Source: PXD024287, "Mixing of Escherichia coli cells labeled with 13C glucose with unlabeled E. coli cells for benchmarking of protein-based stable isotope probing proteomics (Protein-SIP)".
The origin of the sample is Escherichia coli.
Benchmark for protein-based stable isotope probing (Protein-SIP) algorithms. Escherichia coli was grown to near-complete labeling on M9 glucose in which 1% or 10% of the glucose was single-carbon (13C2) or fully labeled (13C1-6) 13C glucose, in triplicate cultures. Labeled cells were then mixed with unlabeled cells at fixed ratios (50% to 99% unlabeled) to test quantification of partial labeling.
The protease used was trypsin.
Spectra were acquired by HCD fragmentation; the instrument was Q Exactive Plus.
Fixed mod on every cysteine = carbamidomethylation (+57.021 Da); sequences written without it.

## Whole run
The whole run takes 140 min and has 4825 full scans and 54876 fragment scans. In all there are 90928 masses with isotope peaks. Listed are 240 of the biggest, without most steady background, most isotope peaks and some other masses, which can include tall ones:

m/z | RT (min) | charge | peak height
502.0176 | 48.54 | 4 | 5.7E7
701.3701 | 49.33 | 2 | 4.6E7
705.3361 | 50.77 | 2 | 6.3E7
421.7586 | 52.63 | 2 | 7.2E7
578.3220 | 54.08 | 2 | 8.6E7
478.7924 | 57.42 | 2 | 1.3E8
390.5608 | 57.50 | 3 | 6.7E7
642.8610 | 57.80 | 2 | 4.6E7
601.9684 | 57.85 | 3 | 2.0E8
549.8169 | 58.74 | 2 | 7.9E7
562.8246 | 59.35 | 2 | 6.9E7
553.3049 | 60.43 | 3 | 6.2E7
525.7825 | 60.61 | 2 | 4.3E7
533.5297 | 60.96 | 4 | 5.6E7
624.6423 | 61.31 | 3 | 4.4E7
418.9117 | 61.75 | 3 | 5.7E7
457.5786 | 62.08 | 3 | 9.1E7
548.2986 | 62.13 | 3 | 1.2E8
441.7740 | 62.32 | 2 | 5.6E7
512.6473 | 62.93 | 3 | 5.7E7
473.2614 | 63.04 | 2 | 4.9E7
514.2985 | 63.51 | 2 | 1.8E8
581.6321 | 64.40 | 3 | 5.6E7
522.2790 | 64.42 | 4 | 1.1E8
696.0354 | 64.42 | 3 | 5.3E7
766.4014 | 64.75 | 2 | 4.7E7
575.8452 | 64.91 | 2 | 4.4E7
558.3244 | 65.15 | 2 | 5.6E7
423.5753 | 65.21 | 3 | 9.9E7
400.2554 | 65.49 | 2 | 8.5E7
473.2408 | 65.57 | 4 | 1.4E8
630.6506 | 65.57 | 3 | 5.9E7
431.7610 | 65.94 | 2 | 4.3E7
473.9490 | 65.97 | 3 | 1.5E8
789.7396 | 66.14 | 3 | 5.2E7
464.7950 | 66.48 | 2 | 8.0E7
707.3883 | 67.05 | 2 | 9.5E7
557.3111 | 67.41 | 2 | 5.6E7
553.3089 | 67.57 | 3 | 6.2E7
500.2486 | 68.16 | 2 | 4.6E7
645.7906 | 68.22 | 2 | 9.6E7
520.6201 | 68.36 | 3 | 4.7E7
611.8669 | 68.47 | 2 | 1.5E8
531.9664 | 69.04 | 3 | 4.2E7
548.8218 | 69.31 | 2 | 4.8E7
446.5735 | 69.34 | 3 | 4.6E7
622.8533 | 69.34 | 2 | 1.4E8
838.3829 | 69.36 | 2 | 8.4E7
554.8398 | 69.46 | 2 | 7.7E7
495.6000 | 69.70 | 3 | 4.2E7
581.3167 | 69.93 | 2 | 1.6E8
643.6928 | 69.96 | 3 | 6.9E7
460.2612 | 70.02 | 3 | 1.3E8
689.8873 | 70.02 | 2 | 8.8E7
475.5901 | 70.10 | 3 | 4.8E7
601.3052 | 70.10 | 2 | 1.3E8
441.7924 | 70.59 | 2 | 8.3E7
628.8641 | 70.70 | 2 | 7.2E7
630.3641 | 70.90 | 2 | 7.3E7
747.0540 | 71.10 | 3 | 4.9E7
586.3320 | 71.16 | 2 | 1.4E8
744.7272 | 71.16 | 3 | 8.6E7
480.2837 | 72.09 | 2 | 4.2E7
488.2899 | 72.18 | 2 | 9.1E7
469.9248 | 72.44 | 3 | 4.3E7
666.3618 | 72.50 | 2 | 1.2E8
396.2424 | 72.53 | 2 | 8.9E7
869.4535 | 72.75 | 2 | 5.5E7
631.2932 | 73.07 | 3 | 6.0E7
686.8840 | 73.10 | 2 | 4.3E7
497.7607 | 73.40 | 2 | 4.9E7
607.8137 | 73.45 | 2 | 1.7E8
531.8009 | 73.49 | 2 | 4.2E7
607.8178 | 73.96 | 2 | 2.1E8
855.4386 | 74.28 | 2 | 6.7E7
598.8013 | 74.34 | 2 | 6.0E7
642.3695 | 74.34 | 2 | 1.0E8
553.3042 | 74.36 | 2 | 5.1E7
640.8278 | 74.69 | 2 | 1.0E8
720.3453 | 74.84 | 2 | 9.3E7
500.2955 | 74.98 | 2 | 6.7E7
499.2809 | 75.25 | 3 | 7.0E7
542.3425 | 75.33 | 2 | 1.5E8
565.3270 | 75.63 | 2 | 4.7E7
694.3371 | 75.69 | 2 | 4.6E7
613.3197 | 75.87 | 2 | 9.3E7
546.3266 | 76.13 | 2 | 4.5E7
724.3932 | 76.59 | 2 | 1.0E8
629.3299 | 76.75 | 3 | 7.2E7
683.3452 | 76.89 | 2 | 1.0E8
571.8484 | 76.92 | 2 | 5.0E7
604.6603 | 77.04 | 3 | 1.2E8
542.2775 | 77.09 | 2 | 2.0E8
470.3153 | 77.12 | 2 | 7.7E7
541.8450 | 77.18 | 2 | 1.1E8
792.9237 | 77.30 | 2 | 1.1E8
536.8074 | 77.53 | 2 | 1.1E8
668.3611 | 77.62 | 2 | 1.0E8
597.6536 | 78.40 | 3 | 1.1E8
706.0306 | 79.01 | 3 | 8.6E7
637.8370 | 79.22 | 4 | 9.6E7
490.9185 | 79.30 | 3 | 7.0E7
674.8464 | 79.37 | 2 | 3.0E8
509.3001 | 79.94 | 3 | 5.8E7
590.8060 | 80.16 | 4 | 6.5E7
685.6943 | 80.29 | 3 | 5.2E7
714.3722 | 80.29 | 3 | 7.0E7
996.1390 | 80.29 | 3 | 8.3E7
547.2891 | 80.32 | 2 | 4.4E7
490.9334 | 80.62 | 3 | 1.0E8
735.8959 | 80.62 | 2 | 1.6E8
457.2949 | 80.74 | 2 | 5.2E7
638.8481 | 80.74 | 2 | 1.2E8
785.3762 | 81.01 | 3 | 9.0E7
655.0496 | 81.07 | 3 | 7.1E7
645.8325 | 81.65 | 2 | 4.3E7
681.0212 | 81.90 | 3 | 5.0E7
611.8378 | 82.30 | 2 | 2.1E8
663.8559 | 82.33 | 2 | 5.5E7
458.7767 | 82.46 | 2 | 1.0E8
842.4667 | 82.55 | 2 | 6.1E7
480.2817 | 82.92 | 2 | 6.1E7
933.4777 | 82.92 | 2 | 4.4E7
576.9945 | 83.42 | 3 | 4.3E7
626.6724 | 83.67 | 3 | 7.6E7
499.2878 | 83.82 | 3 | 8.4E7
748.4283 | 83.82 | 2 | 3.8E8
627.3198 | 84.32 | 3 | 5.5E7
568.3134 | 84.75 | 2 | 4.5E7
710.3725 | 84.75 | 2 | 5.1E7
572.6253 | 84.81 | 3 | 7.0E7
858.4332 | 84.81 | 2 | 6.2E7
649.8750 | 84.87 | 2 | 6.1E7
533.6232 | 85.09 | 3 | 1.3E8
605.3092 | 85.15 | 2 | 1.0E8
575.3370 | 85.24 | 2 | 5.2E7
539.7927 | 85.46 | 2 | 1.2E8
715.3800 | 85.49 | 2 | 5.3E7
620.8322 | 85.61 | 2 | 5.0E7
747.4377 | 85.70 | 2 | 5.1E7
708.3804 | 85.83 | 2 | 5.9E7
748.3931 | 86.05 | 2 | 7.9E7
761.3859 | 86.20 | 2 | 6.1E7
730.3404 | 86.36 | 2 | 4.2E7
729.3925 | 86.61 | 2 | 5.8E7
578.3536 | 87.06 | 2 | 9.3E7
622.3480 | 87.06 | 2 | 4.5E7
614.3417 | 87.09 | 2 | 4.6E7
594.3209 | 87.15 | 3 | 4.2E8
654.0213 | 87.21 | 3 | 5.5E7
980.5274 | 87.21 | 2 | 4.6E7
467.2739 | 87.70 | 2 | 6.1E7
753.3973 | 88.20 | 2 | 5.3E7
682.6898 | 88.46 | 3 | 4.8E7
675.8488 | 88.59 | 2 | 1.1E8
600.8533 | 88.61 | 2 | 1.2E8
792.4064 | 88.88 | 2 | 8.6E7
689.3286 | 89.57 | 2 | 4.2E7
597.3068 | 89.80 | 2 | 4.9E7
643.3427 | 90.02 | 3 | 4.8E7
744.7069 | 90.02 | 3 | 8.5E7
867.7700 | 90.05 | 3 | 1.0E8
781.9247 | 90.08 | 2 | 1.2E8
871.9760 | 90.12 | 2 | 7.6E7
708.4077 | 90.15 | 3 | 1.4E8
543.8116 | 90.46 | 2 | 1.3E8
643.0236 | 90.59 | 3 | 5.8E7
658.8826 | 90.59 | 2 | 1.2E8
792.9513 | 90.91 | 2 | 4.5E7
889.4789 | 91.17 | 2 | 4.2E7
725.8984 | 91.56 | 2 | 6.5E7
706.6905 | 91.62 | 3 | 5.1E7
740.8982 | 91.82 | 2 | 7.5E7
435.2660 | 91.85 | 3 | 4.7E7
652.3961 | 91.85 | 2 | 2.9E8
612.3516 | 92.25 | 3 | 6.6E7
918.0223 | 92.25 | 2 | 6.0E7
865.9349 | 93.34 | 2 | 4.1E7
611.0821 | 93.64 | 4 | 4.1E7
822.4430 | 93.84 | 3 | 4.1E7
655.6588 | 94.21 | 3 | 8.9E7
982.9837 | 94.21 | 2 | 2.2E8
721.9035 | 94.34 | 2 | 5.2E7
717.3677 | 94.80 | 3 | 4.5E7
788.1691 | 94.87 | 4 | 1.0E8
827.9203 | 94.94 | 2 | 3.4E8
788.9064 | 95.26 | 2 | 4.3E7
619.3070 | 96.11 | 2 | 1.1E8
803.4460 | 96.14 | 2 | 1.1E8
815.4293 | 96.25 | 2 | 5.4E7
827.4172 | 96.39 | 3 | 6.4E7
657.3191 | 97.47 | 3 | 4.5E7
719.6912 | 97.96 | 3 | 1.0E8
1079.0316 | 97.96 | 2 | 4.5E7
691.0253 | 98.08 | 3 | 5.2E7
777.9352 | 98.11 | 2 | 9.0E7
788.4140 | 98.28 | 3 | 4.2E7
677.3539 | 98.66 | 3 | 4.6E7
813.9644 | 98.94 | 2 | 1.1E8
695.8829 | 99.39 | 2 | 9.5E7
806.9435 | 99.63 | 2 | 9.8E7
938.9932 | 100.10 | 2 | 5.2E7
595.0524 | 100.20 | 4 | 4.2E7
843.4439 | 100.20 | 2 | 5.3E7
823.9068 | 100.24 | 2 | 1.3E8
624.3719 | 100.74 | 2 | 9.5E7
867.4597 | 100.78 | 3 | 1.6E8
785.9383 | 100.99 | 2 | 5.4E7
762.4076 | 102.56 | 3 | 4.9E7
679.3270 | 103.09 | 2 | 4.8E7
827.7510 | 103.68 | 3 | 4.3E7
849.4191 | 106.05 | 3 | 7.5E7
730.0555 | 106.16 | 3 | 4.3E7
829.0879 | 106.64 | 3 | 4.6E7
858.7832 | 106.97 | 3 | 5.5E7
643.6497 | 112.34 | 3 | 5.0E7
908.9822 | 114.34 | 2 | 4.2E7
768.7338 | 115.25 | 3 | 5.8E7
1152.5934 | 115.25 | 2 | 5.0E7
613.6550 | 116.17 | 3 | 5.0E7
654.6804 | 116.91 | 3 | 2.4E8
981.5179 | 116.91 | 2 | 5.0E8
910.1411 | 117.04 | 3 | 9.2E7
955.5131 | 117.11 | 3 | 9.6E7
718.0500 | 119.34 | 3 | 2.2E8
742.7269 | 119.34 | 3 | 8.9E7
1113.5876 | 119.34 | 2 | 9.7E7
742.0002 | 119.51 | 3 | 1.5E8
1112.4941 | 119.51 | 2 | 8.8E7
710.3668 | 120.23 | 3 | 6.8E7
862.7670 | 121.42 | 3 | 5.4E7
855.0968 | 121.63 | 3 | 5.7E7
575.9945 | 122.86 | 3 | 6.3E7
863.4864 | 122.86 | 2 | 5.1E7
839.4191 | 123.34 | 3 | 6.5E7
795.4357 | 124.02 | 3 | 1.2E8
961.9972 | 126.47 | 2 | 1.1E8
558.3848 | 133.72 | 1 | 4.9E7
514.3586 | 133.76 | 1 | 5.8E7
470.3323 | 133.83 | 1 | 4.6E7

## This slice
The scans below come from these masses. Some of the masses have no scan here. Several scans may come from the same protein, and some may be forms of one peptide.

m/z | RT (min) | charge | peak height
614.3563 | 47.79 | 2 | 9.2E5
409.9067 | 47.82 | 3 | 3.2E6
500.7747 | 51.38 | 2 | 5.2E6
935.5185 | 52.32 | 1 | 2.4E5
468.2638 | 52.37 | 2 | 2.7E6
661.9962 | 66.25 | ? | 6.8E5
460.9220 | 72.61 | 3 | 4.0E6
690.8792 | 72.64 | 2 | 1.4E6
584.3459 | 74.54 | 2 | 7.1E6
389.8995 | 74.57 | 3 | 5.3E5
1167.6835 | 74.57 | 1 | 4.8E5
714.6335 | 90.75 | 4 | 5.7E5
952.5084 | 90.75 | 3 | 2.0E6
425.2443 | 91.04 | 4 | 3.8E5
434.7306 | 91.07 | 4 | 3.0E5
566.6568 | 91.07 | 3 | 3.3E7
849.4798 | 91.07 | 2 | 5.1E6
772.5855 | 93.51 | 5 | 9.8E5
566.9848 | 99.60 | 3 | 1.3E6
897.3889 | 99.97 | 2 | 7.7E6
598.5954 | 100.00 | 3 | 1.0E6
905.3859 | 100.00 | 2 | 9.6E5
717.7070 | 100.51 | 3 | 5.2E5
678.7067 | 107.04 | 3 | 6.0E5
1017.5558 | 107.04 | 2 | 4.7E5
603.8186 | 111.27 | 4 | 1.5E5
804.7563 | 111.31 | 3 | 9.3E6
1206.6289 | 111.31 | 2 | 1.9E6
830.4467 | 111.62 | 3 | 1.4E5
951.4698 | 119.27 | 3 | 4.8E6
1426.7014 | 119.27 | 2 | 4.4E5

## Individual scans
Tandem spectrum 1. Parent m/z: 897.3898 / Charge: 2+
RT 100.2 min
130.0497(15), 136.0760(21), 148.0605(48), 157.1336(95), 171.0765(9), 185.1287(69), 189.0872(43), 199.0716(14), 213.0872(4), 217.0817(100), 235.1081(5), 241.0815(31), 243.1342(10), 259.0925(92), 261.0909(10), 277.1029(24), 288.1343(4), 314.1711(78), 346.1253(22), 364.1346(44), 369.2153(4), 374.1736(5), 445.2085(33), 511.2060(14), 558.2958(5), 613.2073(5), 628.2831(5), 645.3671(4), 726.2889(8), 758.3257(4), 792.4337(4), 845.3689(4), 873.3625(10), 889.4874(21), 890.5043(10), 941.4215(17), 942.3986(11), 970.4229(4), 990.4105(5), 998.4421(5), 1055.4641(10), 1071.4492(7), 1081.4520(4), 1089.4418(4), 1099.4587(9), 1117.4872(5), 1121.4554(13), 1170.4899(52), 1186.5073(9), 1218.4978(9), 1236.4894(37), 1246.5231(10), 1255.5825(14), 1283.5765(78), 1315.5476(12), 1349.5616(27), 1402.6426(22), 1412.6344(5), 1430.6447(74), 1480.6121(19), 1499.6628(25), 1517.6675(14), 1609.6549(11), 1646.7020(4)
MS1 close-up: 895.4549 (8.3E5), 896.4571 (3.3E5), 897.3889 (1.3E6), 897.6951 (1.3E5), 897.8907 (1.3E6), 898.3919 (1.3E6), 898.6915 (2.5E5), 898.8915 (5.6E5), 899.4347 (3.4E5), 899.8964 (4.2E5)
Fragment assignments: 130.0497 = y1-H2O; 148.0605 = y1; 157.1336 = a2; 185.1287 = b2; 189.0872 = int SE-CO; 199.0716 = int SE-H2O; 217.0817 = int SE; 235.1081 = int FS; 243.1342 = int LE; 259.0925 = y2-H2O; 261.0909 = int EM; 277.1029 = y2; 314.1711 = b3; 346.1253 = y3-H2O; 364.1346 = y3; 374.1736 = int LEM; 445.2085 = b4; 511.2060 = y4; 558.2958 = b5; 941.4215 = b8; 990.4105 = y9; 998.4421 = b9; 1055.4641 = b10; 1121.4554 = y10; 1170.4899 = b11; 1236.4894 = y11; 1255.5825 = a12; 1283.5765 = b12; 1349.5616 = y12; 1402.6426 = a13; 1412.6344 = b13-H2O; 1430.6447 = b13; 1480.6121 = y13; 1499.6628 = b14-H2O; 1517.6675 = b14; 1609.6549 = y14
Top candidate: ALEMIDMHGGDLFSEE, probability 99%
Source protein: Cell shape-determining protein MreB (mreB, P0A9X4)

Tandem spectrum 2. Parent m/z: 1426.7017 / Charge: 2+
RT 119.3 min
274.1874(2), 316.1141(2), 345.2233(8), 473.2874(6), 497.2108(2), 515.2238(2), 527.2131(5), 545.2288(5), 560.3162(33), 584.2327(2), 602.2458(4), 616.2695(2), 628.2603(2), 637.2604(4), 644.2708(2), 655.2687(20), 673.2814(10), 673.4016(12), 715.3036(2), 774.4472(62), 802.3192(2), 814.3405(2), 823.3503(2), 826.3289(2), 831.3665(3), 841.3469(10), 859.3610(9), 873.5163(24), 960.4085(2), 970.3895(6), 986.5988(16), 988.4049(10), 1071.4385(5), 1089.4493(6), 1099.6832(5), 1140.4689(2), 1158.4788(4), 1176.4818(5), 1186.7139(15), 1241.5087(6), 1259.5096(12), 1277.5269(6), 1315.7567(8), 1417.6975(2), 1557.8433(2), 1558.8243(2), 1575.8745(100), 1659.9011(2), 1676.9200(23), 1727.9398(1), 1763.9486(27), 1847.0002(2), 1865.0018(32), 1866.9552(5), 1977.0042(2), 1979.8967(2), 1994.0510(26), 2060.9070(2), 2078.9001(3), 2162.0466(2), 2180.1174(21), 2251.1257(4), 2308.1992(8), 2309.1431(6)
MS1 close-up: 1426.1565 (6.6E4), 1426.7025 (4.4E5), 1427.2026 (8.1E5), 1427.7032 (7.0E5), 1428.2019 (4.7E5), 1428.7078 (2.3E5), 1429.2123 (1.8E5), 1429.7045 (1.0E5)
Fragment assignments: 274.1874 = y2; 316.1141 = int GEE; 345.2233 = y3; 473.2874 = y4; 527.2131 = b6-H2O; 545.2288 = b6; 560.3162 = y5; 584.2327 = b7-H2O; 602.2458 = b7; 655.2687 = b8-H2O; 673.2814 = b8; 673.4016 = y6; 774.4472 = y7; 831.3665 = a9; 841.3469 = b9-H2O; 859.3610 = b9; 873.5163 = y8; 960.4085 = a10; 970.3895 = b10-H2O; 986.5988 = y9; 988.4049 = b10; 1071.4385 = b11-H2O; 1089.4493 = b11; 1099.6832 = y10; 1158.4788 = b12-H2O; 1176.4818 = b12; 1186.7139 = y11; 1259.5096 = b13-H2O; 1277.5269 = b13; 1315.7567 = y12; 1417.6975 = prec-H2O 2+; 1557.8433 = y14-H2O; 1575.8745 = y14; 1659.9011 = y15-NH3; 1676.9200 = y15; 1763.9486 = y16; 1847.0002 = y17-H2O; 1865.0018 = y17; 1977.0042 = y18-NH3; 1979.8967 = b19; 1994.0510 = y18; 2180.1174 = y19; 2308.1992 = y21
Top candidate: GTGEEAGAWETSTPYESLLVTISQAVR, probability 99%
Source protein: TraK lipoprotein (traK, P41066)

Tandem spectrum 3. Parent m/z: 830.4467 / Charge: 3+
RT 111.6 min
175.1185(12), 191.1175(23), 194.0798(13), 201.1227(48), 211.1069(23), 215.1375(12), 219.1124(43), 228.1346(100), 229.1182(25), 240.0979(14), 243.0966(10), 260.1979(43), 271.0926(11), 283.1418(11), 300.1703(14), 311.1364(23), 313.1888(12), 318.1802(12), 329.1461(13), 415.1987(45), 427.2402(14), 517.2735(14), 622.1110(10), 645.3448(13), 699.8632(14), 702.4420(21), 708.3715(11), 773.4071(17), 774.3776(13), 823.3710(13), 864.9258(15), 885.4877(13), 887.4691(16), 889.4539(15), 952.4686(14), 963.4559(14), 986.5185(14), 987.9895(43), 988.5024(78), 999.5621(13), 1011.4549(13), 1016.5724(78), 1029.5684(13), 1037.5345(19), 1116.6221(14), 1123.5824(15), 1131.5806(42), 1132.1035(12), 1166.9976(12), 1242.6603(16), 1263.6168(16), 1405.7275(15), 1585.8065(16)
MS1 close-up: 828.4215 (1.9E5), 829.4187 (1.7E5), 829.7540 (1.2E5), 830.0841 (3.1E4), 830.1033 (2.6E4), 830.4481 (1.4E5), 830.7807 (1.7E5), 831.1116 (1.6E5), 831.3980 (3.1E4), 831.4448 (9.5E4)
Fragment assignments: -
Top candidate: no peptide assigned

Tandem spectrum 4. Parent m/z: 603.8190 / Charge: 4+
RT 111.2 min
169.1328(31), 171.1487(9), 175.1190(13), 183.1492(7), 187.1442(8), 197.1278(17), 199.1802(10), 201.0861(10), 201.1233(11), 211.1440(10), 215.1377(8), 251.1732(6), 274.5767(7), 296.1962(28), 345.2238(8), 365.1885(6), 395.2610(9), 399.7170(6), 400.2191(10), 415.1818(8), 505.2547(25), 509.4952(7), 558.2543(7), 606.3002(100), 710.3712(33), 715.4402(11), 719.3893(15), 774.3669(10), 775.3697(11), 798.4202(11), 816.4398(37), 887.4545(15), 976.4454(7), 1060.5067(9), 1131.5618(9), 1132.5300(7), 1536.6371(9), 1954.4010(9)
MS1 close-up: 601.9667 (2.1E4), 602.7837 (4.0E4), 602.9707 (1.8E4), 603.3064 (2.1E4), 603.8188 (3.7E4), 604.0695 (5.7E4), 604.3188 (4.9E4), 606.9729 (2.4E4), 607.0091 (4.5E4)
Fragment assignments: 169.1328 = int PV-CO; 175.1190 = y1; 183.1492 = int IP-CO; 187.1442 = int LT-CO; 197.1278 = int PV; 199.1802 = a2; 201.0861 = int AE; 211.1440 = int IP; 215.1377 = int LT; 296.1962 = int PVV; 345.2238 = y3; 399.7170 = y7-H2O 2+; 415.1818 = int VAED; 505.2547 = y4; 606.3002 = y5; 719.3893 = y6; 774.3669 = b7; 798.4202 = y7-H2O; 816.4398 = y7; 887.4545 = b8; 1060.5067 = y9
Top candidate: LLMEETGIPVVVAEDPLTCVAR, probability 90%
Source protein: Cell shape-determining protein MreB (mreB, P0A9X4)

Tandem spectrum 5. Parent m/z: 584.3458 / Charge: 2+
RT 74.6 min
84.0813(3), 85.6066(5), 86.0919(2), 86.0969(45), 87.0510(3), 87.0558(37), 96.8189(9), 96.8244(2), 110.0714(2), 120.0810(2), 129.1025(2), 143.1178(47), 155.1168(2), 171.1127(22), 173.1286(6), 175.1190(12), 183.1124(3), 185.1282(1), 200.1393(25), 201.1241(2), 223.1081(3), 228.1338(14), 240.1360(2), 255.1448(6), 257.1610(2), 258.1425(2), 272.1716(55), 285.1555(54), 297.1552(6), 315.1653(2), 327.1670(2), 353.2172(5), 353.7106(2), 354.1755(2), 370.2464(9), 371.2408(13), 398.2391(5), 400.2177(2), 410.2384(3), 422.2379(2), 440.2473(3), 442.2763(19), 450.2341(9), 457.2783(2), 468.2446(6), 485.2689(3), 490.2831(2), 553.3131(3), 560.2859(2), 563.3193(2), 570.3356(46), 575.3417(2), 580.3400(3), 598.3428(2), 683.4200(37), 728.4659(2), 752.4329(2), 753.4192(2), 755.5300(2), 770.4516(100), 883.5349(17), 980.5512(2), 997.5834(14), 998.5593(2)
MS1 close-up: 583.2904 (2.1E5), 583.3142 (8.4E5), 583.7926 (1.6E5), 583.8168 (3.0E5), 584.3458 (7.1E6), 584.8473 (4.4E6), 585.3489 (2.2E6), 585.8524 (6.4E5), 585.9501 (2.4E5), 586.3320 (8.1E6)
Fragment assignments: 86.0969 = imm. L/I; 87.0558 = imm. N; 143.1178 = a2; 171.1127 = b2; 173.1286 = int LS-CO; 175.1190 = y1; 183.1124 = int LS-H2O; 200.1393 = int LN-CO; 201.1241 = int LS; 228.1338 = int LN; 255.1448 = y2-NH3; 257.1610 = a3; 272.1716 = y2; 285.1555 = b3; 297.1552 = int NLS-H2O; 315.1653 = int NLS; 370.2464 = a4; 371.2408 = y3; 398.2391 = b4; 400.2177 = int SIQA; 442.2763 = y4; 457.2783 = a5; 468.2446 = b5-NH3; 485.2689 = b5; 490.2831 = y9-H2O 2+; 553.3131 = y5-NH3; 570.3356 = y5; 575.3417 = prec-H2O 2+; 580.3400 = b6-H2O; 683.4200 = y6; 753.4192 = y7-NH3; 770.4516 = y7; 883.5349 = y8; 980.5512 = y9-NH3; 997.5834 = y9
Top candidate: GLNLSIQAVPR, probability 99%
Source protein: TraK lipoprotein (traK, P41066)

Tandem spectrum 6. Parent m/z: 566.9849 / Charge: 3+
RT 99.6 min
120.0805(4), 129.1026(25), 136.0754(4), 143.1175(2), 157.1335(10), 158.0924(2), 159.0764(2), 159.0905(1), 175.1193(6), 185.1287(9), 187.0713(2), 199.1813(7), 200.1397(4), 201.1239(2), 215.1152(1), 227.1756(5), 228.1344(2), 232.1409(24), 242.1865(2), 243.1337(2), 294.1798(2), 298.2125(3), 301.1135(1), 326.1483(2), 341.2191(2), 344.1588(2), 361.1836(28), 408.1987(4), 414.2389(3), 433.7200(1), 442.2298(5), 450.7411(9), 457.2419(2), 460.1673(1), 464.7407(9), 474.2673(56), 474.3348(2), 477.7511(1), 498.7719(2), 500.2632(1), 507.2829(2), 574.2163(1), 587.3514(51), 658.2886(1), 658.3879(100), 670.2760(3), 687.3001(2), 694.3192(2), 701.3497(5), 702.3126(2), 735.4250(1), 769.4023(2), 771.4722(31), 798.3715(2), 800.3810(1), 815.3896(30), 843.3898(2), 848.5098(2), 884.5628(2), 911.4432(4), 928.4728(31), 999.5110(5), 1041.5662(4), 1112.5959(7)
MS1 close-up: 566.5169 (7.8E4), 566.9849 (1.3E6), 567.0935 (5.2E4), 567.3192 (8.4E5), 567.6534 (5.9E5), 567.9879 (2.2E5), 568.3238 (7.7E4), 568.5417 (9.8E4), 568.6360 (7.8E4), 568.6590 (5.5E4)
Fragment assignments: 157.1335 = int LA-CO; 158.0924 = y1-NH3; 159.0764 = int TG; 175.1193 = y1; 185.1287 = int LA; 187.0713 = int GE; 199.1813 = int LL-CO; 200.1397 = int NL-CO; 215.1152 = y2-NH3; 227.1756 = int LL; 228.1344 = int NL; 232.1409 = y2; 242.1865 = b2; 243.1337 = int LE; 294.1798 = y5 2+; 298.2125 = int LLA; 301.1135 = int GEN; 341.2191 = int NLL; 344.1588 = y3-NH3; 361.1836 = y3; 408.1987 = b8 2+; 414.2389 = b4; 457.2419 = y4-NH3; 464.7407 = b9 2+; 474.2673 = y4; 587.3514 = y5; 658.3879 = y6; 701.3497 = b7; 771.4722 = y7; 798.3715 = b8-NH3; 815.3896 = b8; 884.5628 = y8; 911.4432 = b9-NH3; 928.4728 = b9; 1041.5662 = b10; 1112.5959 = b11
Top candidate: LKGN[Deamidated]TGENLLALLEGR, probability 95%
Source protein: Small ribosomal subunit protein uS4 (rpsD, P0A7W0)

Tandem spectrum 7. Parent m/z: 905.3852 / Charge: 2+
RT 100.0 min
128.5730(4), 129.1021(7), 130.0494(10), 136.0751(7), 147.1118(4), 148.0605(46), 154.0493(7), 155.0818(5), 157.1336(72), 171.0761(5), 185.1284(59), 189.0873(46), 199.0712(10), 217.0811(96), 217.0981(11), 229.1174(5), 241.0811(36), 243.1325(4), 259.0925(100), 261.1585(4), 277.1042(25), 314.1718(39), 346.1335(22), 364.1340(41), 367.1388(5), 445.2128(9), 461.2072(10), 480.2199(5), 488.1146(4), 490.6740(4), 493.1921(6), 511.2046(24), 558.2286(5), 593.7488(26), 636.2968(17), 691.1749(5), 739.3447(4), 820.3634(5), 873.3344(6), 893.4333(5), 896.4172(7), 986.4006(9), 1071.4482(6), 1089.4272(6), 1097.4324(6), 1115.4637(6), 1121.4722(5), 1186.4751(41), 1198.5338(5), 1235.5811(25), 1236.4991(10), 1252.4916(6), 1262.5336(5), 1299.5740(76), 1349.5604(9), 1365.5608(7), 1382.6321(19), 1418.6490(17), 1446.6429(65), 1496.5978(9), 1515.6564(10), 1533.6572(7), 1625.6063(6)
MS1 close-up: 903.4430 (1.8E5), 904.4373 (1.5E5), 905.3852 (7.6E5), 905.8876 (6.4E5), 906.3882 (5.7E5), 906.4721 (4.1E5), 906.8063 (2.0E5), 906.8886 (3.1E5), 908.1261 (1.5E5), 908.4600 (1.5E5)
Compared with scan 1, the neutral mass is about 15.99 Da heavier. Recurring here: scan 1's b2, b3, b4, y1, y2, y3 and y4. Moved by the same mass: scan 1's b10 to 1071.4482, b11 to 1186.4751, b12 to 1299.5740, b13 to 1446.6429, b14 to 1533.6572.
Fragment assignments: 130.0494 = y1-H2O; 148.0605 = y1; 157.1336 = a2; 185.1284 = b2; 189.0873 = int SE-CO; 199.0712 = int SE-H2O; 217.0811 = int SE; 229.1174 = int ID; 243.1325 = int LE; 259.0925 = y2-H2O; 261.1585 = int LF; 277.1042 = y2; 314.1718 = b3; 364.1340 = y3; 367.1388 = int HGGD; 445.2128 = b4; 493.1921 = y4-H2O; 511.2046 = y4; 593.7488 = b11 2+; 820.3634 = b7; 1071.4482 = b10; 1186.4751 = b11; 1235.5811 = b12-CH4SO; 1252.4916 = y11; 1299.5740 = b12; 1365.5608 = y12; 1418.6490 = a13; 1446.6429 = b13; 1496.5978 = y13; 1515.6564 = b14-H2O; 1533.6572 = b14
Top candidate: ALEMIDM[Oxidation]HGGDLFSEE, probability 75%; ALEM[Oxidation]IDMHGGDLFSEE, probability 25%
Positional isomers that this scan does not fully resolve.
Source protein: Cell shape-determining protein MreB (mreB, P0A9X4)

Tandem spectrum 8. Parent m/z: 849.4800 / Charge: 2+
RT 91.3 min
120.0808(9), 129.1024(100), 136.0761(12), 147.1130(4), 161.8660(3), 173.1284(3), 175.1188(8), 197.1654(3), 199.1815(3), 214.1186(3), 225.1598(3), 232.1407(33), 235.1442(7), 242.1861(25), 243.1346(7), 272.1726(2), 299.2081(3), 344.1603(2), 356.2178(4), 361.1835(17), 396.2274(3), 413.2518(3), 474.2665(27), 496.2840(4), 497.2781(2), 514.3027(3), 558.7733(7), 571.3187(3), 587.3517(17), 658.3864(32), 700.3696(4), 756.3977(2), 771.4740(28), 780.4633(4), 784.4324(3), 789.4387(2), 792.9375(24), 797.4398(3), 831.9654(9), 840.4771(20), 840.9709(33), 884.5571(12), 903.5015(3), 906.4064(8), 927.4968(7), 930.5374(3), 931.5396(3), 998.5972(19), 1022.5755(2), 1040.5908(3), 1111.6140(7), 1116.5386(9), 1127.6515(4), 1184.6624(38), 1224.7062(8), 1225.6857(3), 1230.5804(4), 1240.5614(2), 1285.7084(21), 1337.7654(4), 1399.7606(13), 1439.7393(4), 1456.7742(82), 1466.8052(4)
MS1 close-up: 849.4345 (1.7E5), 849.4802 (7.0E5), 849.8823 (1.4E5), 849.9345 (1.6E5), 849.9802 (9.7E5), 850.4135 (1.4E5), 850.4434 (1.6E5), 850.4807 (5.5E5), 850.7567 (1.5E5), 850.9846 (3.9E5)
Compared with scan 6, the neutral mass is about 0.99 Da lighter. Recurring here: scan 6's y1, y2, y3, y4, y5, y6, y7 and y8. Moved by the same mass: that scan's b4 to 413.2518, b7 to 700.3696, b9 to 927.4968, b10 to 1040.5908, b11 to 1111.6140.
Fragment assignments: 175.1188 = y1; 225.1598 = b2-NH3; 232.1407 = y2; 242.1861 = b2; 243.1346 = int LE; 299.2081 = b3; 344.1603 = y3-NH3; 356.2178 = int LLE; 361.1835 = y3; 396.2274 = b4-NH3; 413.2518 = b4; 474.2665 = y4; 496.2840 = b5-H2O; 497.2781 = b5-NH3; 514.3027 = b5; 571.3187 = b6; 587.3517 = y5; 658.3864 = y6; 700.3696 = b7; 771.4740 = y7; 784.4324 = y15-NH3 2+; 792.9375 = y15 2+; 840.4771 = prec-H2O 2+; 840.9709 = prec-NH3 2+; 884.5571 = y8; 927.4968 = b9; 998.5972 = y9; 1022.5755 = b10-H2O; 1040.5908 = b10; 1111.6140 = b11; 1127.6515 = y10; 1184.6624 = y11; 1224.7062 = b12; 1285.7084 = y12; 1337.7654 = b13; 1399.7606 = y13; 1439.7393 = y14-NH3; 1456.7742 = y14; 1466.8052 = b14
Top candidate: LKGNTGENLLALLEGR, probability 99%
Source protein: Small ribosomal subunit protein uS4 (rpsD, P0A7W0)

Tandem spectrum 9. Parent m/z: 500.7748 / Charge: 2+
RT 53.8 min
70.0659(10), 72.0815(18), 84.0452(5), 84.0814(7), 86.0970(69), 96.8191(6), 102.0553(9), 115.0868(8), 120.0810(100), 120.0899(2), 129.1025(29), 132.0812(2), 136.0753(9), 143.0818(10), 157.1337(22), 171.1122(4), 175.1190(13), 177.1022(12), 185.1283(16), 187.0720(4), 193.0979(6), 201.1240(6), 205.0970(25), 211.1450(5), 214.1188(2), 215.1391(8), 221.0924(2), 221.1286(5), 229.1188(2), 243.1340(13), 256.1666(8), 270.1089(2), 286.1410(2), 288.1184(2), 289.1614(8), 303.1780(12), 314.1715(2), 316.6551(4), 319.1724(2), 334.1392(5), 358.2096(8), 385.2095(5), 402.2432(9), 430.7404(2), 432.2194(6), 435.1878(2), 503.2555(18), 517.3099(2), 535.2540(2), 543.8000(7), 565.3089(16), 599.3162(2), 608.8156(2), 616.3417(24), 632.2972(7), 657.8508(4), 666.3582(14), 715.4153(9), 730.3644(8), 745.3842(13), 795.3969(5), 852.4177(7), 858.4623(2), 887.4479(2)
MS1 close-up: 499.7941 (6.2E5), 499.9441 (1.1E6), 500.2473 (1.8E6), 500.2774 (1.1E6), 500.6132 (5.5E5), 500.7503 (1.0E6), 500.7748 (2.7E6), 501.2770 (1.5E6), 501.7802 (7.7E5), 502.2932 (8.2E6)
Fragment assignments: 84.0452 = imm. E-H2O; 86.0970 = imm. L/I; 102.0553 = imm. E; 115.0868 = a2; 143.0818 = b2; 175.1190 = y1; 256.1666 = b3; 303.1780 = y2; 314.1715 = int ALE; 385.2095 = b4; 432.2194 = y3; 503.2555 = y4; 599.3162 = y5-NH3; 616.3417 = y5; 745.3842 = y6; 858.4623 = y7
Top candidate: AALELAEQR, probability 99%
Source protein: Small ribosomal subunit protein uS4 (rpsD, P0A7W0)
Looks chimeric with: FGETYINR (2+, m/z 500.25): 205.0970 = b2; 289.1614 = y2; 334.1392 = b3; 402.2432 = y3; 435.1878 = b4; 565.3089 = y4; 666.3582 = y5; 795.3969 = y6; 852.4177 = y7

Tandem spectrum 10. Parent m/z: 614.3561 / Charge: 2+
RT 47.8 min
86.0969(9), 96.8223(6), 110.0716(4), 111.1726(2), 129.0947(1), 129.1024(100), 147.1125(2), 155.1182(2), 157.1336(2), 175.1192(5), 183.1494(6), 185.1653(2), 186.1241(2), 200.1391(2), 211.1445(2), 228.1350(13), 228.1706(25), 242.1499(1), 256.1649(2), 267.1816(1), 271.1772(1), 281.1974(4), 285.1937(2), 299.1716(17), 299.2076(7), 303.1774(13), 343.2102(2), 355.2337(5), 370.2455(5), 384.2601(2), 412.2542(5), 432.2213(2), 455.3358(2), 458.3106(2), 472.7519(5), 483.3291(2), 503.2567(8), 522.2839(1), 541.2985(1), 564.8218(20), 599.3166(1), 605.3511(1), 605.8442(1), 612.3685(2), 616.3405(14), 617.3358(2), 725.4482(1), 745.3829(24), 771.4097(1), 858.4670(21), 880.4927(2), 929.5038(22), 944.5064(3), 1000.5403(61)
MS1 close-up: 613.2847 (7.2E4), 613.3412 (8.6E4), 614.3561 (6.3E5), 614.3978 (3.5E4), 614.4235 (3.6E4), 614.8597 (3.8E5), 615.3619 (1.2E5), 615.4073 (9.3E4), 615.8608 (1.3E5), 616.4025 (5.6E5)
Against scan 9, the neutral mass is about 227.16 Da heavier. The peaks in common include scan 9's y1, y2, y3, y4, y5, y6 and y7. Shifted by that mass: scan 9's b2 to 370.2455 (b4 here), b3 to 483.3291 (b5 here), b4 to 612.3685 (b6 here).
Fragment assignments: 86.0969 = imm. L/I; 175.1192 = y1; 200.1391 = int KA; 211.1445 = b2-NH3; 228.1706 = b2; 256.1649 = int AAL; 271.1772 = int KAA; 281.1974 = b3-H2O; 299.2076 = b3; 303.1774 = y2; 370.2455 = b4; 384.2601 = int KAAL; 432.2213 = y3; 455.3358 = a5; 483.3291 = b5; 503.2567 = y4; 564.8218 = y10 2+; 599.3166 = y5-NH3; 605.3511 = prec-H2O 2+; 605.8442 = prec-NH3 2+; 612.3685 = b6; 616.3405 = y5; 725.4482 = b7; 745.3829 = y6; 858.4670 = y7; 929.5038 = y8; 1000.5403 = y9
Top candidate: VKAALELAEQR, probability 99%
Source protein: Small ribosomal subunit protein uS4 (rpsD, P0A7W0)

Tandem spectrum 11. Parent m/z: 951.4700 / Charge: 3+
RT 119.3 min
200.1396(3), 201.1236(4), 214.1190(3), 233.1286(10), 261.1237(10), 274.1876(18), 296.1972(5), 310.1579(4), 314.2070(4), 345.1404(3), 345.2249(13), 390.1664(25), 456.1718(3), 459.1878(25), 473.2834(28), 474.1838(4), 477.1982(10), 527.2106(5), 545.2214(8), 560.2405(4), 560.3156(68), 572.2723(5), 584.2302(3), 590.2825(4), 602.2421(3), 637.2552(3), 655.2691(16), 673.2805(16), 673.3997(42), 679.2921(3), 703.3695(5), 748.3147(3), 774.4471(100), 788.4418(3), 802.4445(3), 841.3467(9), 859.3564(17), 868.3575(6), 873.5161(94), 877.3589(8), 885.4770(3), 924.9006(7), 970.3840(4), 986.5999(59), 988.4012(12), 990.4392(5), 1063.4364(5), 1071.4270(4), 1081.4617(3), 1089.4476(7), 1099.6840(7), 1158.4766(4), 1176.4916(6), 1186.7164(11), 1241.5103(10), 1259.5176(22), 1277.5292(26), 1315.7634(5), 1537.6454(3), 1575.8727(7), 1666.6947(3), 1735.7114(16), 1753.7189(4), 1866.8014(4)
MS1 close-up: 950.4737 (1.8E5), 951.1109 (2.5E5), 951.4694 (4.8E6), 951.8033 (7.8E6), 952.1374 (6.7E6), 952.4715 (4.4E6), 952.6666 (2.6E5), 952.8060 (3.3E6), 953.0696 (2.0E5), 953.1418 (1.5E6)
Same neutral mass as scan 2, in a different charge state and at about the same time. Recurring here: that scan's y6, y7, y8, y9, y10, y11, y12 and y14.
Fragment assignments: 201.1236 = int SL; 233.1286 = int PY-CO; 261.1237 = int PY; 274.1876 = y2; 296.1972 = int SLL-H2O; 314.2070 = int SLL; 345.1404 = b4; 345.2249 = y3; 390.1664 = int PYE; 456.1718 = b5-H2O; 473.2834 = y4; 474.1838 = b5; 477.1982 = int PYES; 527.2106 = b6-H2O; 545.2214 = b6; 560.3156 = y5; 584.2302 = b7-H2O; 590.2825 = int PYESL; 602.2421 = b7; 655.2691 = b8-H2O; 673.2805 = b8; 673.3997 = y6; 703.3695 = int PYESLL; 774.4471 = y7; 788.4418 = y14 2+; 841.3467 = b9-H2O; 859.3564 = b9; 873.5161 = y8; 970.3840 = b10-H2O; 986.5999 = y9; 988.4012 = b10; 1089.4476 = b11; 1099.6840 = y10; 1158.4766 = b12-H2O; 1176.4916 = b12; 1186.7164 = y11; 1259.5176 = b13-H2O; 1277.5292 = b13; 1315.7634 = y12; 1537.6454 = b15; 1575.8727 = y14; 1666.6947 = b16; 1735.7114 = b17-H2O; 1753.7189 = b17; 1866.8014 = b18
Top candidate: GTGEEAGAWETSTPYESLLVTISQAVR, probability 99%
Source protein: TraK lipoprotein (traK, P41066)

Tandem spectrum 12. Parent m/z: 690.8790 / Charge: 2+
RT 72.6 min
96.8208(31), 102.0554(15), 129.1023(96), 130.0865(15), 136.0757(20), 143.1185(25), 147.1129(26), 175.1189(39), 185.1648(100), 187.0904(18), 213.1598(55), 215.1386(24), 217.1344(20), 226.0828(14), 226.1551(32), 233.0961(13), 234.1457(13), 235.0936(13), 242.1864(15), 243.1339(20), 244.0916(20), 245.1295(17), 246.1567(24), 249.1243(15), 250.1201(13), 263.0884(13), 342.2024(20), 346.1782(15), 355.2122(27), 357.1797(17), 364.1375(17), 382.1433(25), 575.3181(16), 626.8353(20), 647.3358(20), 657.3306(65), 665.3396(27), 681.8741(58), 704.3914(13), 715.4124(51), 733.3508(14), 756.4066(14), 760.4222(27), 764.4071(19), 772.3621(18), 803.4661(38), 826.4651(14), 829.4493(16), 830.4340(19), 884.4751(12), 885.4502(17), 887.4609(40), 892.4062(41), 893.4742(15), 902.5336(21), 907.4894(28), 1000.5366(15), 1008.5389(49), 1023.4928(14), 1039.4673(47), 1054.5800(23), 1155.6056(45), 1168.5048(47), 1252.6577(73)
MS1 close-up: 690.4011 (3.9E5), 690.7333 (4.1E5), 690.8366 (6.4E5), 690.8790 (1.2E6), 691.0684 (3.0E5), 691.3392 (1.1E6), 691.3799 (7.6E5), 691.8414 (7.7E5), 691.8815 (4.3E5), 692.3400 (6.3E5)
Fragment assignments: 102.0554 = imm. E; 175.1189 = y1; 226.1551 = b2; 346.1782 = int PFT; 355.2122 = b3-H2O; 626.8353 = y10 2+; 647.3358 = y5; 681.8741 = prec-H2O 2+; 760.4222 = y6; 907.4894 = y7; 1008.5389 = y8; 1155.6056 = y9; 1252.6577 = y10
Top candidate: KPFTFILETER, probability 99%
Source protein: TraK lipoprotein (traK, P41066)
Looks chimeric with: YAM[Oxidation]IGDPTGALTR (2+, m/z 691.34): 382.1433 = b3; 715.4124 = y7; 830.4340 = y8; 887.4609 = y9; 1000.5366 = y10

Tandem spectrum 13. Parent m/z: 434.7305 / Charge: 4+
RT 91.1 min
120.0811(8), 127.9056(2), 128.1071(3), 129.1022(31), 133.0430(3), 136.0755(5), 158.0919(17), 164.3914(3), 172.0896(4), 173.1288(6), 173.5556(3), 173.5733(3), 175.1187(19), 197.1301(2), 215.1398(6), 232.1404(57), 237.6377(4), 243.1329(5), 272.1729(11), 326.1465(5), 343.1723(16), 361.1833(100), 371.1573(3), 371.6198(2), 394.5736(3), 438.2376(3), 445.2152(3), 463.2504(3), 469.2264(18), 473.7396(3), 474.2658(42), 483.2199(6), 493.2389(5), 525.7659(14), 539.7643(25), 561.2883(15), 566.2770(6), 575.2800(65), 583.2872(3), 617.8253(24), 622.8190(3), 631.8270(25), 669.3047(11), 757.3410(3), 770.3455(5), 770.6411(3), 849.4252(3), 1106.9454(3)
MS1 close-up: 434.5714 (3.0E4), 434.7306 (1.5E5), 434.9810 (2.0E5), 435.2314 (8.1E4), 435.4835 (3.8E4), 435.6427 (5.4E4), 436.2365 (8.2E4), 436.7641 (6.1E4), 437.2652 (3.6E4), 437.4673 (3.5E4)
Compared with scan 8, the neutral mass is about 37.95 Da heavier. Recurring here: scan 8's y1, y2, y3 and y4.
Fragment assignments: 158.0919 = y1-NH3; 172.0896 = y3-H2O 2+; 175.1187 = y1; 215.1398 = int LE-CO; 232.1404 = y2; 237.6377 = y4 2+; 243.1329 = int LE; 343.1723 = y3-H2O; 361.1833 = y3; 474.2658 = y4; 483.2199 = b9 2+; 539.7643 = b10 2+; 566.2770 = b11-H2O 2+; 575.2800 = b11 2+; 622.8190 = b12-H2O 2+; 631.8270 = b12 2+
Top candidate: LKGNTGENLLALLEGR with a calcium ion in place of two protons (+37.947 Da) (unlocalised), probability 90%
Source protein: Small ribosomal subunit protein uS4 (rpsD, P0A7W0)

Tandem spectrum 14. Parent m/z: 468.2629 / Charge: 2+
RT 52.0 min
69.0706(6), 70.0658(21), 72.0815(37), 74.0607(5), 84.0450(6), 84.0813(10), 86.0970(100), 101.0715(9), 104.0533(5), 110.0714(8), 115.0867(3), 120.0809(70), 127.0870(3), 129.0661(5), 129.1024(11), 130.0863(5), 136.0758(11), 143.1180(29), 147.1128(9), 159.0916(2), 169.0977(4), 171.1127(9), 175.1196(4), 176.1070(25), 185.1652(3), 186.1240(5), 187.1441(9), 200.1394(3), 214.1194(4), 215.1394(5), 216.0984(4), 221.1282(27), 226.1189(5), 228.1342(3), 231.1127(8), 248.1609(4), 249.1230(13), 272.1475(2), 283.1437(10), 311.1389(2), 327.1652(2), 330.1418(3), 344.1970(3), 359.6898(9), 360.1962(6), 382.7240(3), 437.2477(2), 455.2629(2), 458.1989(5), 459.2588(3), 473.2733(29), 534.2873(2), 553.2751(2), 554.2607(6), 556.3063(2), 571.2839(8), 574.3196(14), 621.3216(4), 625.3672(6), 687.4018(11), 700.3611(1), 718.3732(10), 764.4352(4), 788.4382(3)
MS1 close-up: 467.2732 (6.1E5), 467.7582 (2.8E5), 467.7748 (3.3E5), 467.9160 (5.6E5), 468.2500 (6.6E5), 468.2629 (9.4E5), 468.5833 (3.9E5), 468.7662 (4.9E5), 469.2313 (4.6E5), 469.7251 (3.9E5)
Fragment assignments: 70.0658 = imm. P; 74.0607 = imm. T; 84.0450 = imm. Q-NH3; 84.0813 = imm. K-NH3; 86.0970 = imm. L/I; 101.0715 = imm. Q; 120.0809 = imm. F; 129.1024 = y1-H2O; 130.0863 = y1-NH3; 147.1128 = y1; 187.1441 = int TI-CO; 215.1394 = int TI; 221.1282 = a2; 226.1189 = int PQ; 228.1342 = y4-H2O 2+; 231.1127 = b2-H2O; 248.1609 = y2; 249.1230 = b2; 327.1652 = int TPQ; 344.1970 = b3-H2O; 455.2629 = y4-H2O; 459.2588 = prec-H2O 2+; 473.2733 = y4; 556.3063 = y5-H2O; 574.3196 = y5; 687.4018 = y6
Top candidate: FTITPQTK, probability 99%
Source protein: Cation efflux system protein CusF (cusF, Q8XBY2)
Looks chimeric with: GASQNIIPSSTGAAK (3+, m/z 467.92): 129.0661 = b2; 216.0984 = b3; 458.1989 = b5; 534.2873 = y6; 571.2839 = b6; 621.3216 = y7; 718.3732 = y8

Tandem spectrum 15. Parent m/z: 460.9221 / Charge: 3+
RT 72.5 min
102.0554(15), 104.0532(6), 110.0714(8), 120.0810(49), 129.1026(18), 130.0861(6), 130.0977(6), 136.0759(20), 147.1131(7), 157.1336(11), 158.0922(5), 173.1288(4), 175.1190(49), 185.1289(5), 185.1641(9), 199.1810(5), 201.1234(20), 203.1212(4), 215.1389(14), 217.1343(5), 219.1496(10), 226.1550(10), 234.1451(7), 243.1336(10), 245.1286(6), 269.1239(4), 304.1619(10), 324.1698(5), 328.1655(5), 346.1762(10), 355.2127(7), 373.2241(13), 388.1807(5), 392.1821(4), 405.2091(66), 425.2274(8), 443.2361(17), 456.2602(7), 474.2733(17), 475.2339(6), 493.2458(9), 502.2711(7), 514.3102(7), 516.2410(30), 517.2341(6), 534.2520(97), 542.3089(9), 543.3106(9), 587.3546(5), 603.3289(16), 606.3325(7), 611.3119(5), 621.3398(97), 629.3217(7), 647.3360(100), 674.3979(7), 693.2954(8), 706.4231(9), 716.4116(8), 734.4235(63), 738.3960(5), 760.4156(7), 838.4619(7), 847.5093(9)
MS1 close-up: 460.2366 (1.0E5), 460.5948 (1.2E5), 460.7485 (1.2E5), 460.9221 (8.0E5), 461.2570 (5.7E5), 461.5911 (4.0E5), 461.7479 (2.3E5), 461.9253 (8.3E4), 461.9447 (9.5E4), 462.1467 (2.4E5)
The same neutral mass as scan 12, at another charge and at about the same time. Shared peaks include scan 12's b2, y1, y5 and y6.
Fragment assignments: 102.0554 = imm. E; 120.0810 = imm. F; 158.0922 = y1-NH3; 175.1190 = y1; 215.1389 = int LE-CO; 217.1343 = int PF-CO; 226.1550 = b2; 243.1336 = int LE; 245.1286 = int PF; 304.1619 = y2; 324.1698 = y5 2+; 328.1655 = int PFT-H2O; 346.1762 = int PFT; 355.2127 = b3-H2O; 373.2241 = b3; 388.1807 = y3-NH3; 405.2091 = y3; 456.2602 = b4-H2O; 474.2733 = b4; 493.2458 = int PFTF; 516.2410 = y4-H2O; 534.2520 = y4; 603.3289 = b5-H2O; 606.3325 = int PFTFI; 621.3398 = b5; 629.3217 = y5-H2O; 647.3360 = y5; 716.4116 = b6-H2O; 734.4235 = b6; 760.4156 = y6; 847.5093 = b7
Top candidate: KPFTFILETER, probability 99%
Source protein: TraK lipoprotein (traK, P41066)

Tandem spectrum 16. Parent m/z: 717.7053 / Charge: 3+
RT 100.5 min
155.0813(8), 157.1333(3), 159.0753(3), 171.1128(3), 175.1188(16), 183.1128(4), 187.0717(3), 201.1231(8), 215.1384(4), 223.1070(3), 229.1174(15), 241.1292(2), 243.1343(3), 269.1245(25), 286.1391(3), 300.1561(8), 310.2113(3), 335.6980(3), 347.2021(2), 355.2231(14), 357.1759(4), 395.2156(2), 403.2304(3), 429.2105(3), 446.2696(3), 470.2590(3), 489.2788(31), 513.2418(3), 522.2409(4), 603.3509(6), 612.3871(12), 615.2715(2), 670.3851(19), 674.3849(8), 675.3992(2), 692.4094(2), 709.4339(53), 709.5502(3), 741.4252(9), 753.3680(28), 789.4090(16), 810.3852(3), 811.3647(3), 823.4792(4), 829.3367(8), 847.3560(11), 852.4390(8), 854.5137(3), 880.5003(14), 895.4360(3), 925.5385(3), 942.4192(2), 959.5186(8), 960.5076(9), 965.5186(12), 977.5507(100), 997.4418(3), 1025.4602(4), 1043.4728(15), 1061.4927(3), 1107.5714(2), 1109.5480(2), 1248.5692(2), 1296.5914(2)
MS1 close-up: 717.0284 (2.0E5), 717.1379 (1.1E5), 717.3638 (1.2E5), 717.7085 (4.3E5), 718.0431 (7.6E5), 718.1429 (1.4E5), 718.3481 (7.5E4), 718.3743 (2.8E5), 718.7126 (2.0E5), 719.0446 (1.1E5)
Fragment assignments: 155.0813 = int PG; 159.0753 = int DA-CO; 175.1188 = y1; 187.0717 = int DA; 201.1231 = a2; 215.1384 = int LT; 229.1174 = b2; 269.1245 = int PGN; 300.1561 = b3; 355.2231 = y6 2+; 489.2788 = y9 2+; 612.3871 = y5; 615.2715 = b6; 692.4094 = y6-NH3; 709.4339 = y6; 823.4792 = y7; 829.3367 = b8-H2O; 847.3560 = b8; 880.5003 = y8; 942.4192 = b9-H2O; 960.5076 = y9-NH3; 977.5507 = y9; 1043.4728 = b10-H2O; 1061.4927 = b10
Top candidate: LDAEGETMLTIPGNPPNLLR, probability 99%
Source protein: Oligopeptide transport ATP-binding protein OppD (oppD, P76027)
Looks chimeric with: GLDAILVPGGFGYR (2+, m/z 717.89): 171.1128 = b2; 286.1391 = b3; 357.1759 = b4; 470.2590 = b5; 753.3680 = y7; 852.4390 = y8; 965.5186 = y9

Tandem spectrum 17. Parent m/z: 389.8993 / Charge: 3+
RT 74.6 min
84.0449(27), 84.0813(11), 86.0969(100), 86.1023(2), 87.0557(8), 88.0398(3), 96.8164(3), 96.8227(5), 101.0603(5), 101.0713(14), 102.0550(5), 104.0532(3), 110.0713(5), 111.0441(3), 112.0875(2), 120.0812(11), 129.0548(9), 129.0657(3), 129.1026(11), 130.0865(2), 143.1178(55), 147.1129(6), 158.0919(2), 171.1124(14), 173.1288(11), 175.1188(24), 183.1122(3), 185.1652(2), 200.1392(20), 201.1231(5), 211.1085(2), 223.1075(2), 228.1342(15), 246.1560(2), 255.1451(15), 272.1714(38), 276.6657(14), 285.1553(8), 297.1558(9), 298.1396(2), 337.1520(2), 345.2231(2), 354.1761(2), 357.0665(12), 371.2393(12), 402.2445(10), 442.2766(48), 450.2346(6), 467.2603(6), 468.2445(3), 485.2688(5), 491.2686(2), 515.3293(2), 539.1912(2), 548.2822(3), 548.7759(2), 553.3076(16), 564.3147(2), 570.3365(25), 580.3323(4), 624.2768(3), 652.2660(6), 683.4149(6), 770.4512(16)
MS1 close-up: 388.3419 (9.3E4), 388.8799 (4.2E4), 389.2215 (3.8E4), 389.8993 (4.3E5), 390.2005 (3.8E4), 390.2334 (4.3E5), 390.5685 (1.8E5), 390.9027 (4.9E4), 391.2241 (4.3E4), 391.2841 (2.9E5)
Same neutral mass as scan 5, in a different charge state and at about the same time. The peaks in common include scan 5's b5, y1, y2, y3, y4, y5, y6 and y7.
Fragment assignments: 84.0449 = imm. Q-NH3; 86.0969 = imm. L/I; 87.0557 = imm. N; 101.0713 = imm. Q; 112.0875 = imm. R-NH3; 143.1178 = a2; 158.0919 = y1-NH3; 171.1124 = b2; 173.1288 = int LS-CO; 175.1188 = y1; 183.1122 = int LS-H2O; 200.1392 = int LN-CO; 201.1231 = int LS; 228.1342 = int LN; 255.1451 = y2-NH3; 272.1714 = y2; 285.1553 = b3; 371.2393 = y3; 442.2766 = y4; 467.2603 = b5-H2O; 468.2445 = b5-NH3; 485.2688 = b5; 553.3076 = y5-NH3; 570.3365 = y5; 683.4149 = y6; 770.4512 = y7
Top candidate: GLNLSIQAVPR, probability 99%
Source protein: TraK lipoprotein (traK, P41066)

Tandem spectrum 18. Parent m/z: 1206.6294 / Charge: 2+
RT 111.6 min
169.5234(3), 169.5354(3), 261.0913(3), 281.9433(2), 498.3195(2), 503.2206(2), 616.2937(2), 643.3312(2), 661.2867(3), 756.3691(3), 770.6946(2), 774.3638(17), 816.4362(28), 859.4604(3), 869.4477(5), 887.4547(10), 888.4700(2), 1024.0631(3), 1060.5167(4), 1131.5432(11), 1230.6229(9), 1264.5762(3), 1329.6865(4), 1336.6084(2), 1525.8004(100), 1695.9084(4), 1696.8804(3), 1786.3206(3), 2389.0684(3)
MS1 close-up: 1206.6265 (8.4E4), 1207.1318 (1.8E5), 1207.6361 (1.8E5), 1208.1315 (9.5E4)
Same neutral mass as scan 4, at another charge and at about the same time. Shared peaks include that scan's b7, b8, y7 and y9.
Fragment assignments: 261.0913 = int ME; 616.2937 = b5; 756.3691 = b7-H2O; 774.3638 = b7; 816.4362 = y7; 859.4604 = a8; 869.4477 = b8-H2O; 887.4547 = b8; 1060.5167 = y9; 1131.5432 = y10; 1230.6229 = y11; 1329.6865 = y12; 1525.8004 = y14; 1695.9084 = y16
Top candidate: LLMEETGIPVVVAEDPLTCVAR, probability 90%
Source protein: Cell shape-determining protein MreB (mreB, P0A9X4)

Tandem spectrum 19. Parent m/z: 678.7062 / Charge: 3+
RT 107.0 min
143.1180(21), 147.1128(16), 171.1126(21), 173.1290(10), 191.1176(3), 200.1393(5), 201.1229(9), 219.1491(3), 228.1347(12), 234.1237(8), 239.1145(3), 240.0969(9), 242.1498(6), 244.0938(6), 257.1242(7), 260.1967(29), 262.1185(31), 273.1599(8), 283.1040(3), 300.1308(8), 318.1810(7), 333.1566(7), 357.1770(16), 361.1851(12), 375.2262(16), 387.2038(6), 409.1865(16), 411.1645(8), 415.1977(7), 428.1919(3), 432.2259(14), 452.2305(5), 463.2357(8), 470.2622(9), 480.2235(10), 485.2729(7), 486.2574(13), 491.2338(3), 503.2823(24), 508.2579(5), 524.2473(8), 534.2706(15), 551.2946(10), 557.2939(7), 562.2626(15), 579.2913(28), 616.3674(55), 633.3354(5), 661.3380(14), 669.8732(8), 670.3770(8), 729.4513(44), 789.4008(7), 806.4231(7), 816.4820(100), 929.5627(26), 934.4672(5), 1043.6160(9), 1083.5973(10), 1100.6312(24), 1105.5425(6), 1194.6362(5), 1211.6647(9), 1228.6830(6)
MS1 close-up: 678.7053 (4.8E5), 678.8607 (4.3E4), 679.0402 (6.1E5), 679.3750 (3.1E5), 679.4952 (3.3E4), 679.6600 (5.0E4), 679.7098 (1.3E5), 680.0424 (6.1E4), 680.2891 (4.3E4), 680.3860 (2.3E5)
Fragment assignments: 143.1180 = a2; 147.1128 = y1; 171.1126 = b2; 173.1290 = int LS-CO; 200.1393 = int VQ-CO; 201.1229 = int LS; 228.1347 = int VQ; 234.1237 = int FN-CO; 242.1498 = int LQ; 244.0938 = int QD; 257.1242 = int QQ; 260.1967 = y2; 262.1185 = int FN; 300.1308 = int QGN; 318.1810 = b3; 333.1566 = int AFN; 357.1770 = int LQD; 361.1851 = int NFV; 375.2262 = y3; 409.1865 = int FNF; 415.1977 = b4-NH3; 428.1919 = int QQGN; 432.2259 = b4; 470.2622 = int LLQD; 480.2235 = int AFNF; 485.2729 = y4-H2O; 486.2574 = y4-NH3; 503.2823 = y4; 508.2579 = int FNFV; 551.2946 = a5; 562.2626 = b5-NH3; 579.2913 = b5; 616.3674 = y5; 661.3380 = b6-NH3; 669.8732 = y12-H2O 2+; 670.3770 = y12-H2O 2+ iso1; 729.4513 = y6; 789.4008 = b7-NH3; 806.4231 = b7; 816.4820 = y7; 929.5627 = y8; 1043.6160 = y9; 1083.5973 = y10-NH3; 1100.6312 = y10; 1105.5425 = b10; 1211.6647 = y11-NH3; 1228.6830 = y11
Top candidate: VAFNFVQQGNLSLLQDIK, probability 99%
Source protein: Cation efflux system protein CusF (cusF, Q8XBY2)

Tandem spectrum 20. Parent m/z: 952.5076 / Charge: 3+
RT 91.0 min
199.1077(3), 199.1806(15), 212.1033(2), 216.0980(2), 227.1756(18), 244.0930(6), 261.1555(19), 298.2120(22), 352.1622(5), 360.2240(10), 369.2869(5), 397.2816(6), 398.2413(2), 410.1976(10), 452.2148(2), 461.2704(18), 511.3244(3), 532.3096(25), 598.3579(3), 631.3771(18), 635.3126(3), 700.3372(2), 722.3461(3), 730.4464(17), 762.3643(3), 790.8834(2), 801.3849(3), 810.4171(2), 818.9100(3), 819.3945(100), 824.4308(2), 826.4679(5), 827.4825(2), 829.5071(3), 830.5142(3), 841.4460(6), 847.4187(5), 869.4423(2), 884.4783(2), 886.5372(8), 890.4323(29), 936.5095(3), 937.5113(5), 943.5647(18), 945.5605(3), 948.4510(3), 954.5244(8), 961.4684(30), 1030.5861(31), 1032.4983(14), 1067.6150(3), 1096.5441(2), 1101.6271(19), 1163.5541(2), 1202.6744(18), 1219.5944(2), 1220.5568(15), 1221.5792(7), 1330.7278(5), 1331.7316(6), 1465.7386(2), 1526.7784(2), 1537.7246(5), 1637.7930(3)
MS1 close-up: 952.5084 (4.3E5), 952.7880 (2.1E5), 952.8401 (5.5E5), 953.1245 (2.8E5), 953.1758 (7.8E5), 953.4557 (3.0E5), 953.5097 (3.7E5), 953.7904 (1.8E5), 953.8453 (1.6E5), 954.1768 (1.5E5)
Fragment assignments: 199.1806 = a2; 216.0980 = int TN; 227.1756 = b2; 244.0930 = int NE; 261.1555 = y2; 298.2120 = b3; 360.2240 = y3; 369.2869 = a4; 397.2816 = b4; 398.2413 = int IAVN; 461.2704 = y4; 511.3244 = b5; 532.3096 = y5; 598.3579 = b6; 631.3771 = y6; 730.4464 = y7; 826.4679 = b8; 829.5071 = y8; 886.5372 = y9; 936.5095 = b10-H2O; 943.5647 = y10; 954.5244 = b10; 1030.5861 = y11; 1067.6150 = b11; 1101.6271 = y12; 1202.6744 = y13; 1330.7278 = y14; 1331.7316 = y14 iso1
Top candidate: IIAVNSLDGALTNNEQTASGGVVVATVNK, probability 99%
Source protein: TraK lipoprotein (traK, P41066)
Looks chimeric with: GNPTVEAEVHLEGGFVGMAAAPSGASTGSR (3+, m/z 952.79): 635.3126 = y7; 722.3461 = y8; 819.3945 = y9; 890.4323 = y10; 961.4684 = y11; 1163.5541 = y13; 1537.7246 = b15

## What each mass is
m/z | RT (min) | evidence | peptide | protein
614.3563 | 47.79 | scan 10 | VKAALELAEQR | rpsD
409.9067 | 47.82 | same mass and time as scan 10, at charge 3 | VKAALELAEQR | rpsD
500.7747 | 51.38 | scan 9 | AALELAEQR | rpsD
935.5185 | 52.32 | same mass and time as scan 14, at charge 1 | FTITPQTK | cusF
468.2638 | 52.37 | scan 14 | FTITPQTK | cusF
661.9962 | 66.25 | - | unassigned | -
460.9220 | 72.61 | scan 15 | KPFTFILETER | traK
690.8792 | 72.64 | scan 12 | KPFTFILETER | traK
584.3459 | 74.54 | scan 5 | GLNLSIQAVPR | traK
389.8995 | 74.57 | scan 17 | GLNLSIQAVPR | traK
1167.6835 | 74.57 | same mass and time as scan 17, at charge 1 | GLNLSIQAVPR | traK
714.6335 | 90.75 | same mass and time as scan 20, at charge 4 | IIAVNSLDGALTNNEQTASGGVVVATVNK | traK
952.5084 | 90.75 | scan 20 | IIAVNSLDGALTNNEQTASGGVVVATVNK | traK
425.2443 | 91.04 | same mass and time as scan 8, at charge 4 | LKGNTGENLLALLEGR | rpsD
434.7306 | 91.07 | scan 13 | LKGNTGENLLALLEGR + a calcium ion in place of two protons (+37.947 Da) (site open) | rpsD
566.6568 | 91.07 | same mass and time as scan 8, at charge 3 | LKGNTGENLLALLEGR | rpsD
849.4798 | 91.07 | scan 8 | LKGNTGENLLALLEGR | rpsD
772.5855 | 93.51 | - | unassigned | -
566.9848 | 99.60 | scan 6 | LKGN[Deamidated]TGENLLALLEGR | rpsD
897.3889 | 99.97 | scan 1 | ALEMIDMHGGDLFSEE | mreB
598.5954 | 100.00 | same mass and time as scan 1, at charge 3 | ALEMIDMHGGDLFSEE | mreB
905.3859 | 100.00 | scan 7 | ALEMIDM[Oxidation]HGGDLFSEE (site uncertain) | mreB
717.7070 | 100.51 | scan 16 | LDAEGETMLTIPGNPPNLLR | oppD
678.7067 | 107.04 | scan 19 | VAFNFVQQGNLSLLQDIK | cusF
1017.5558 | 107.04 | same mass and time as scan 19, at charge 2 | VAFNFVQQGNLSLLQDIK | cusF
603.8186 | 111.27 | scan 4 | LLMEETGIPVVVAEDPLTCVAR | mreB
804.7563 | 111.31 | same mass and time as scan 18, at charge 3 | LLMEETGIPVVVAEDPLTCVAR | mreB
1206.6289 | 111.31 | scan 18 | LLMEETGIPVVVAEDPLTCVAR | mreB
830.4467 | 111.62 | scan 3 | unassigned | -
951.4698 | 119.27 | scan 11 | GTGEEAGAWETSTPYESLLVTISQAVR | traK
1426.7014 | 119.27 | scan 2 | GTGEEAGAWETSTPYESLLVTISQAVR | traK

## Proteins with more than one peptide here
- Scans 1, 4, 7 and 18: 2 peptides of Cell shape-determining protein MreB (mreB, P0A9X4). These scans cover residues 306-327 and 332-347 of its 347 residues.
- Scans 2, 5, 11, 12, 15, 17 and 20: 4 peptides of TraK lipoprotein (traK, P41066). These scans cover residues 58-108 and 123-149 of its 242 residues.
- Scans 6, 8, 9, 10 and 13: 3 peptides of Small ribosomal subunit protein uS4 (rpsD, P0A7W0). These scans cover residues 82-97 and 155-165 of its 206 residues.
- Scans 14 and 19: 2 peptides of Cation efflux system protein CusF (cusF, Q8XBY2). These scans cover residues 73-80 and 90-107 of its 110 residues.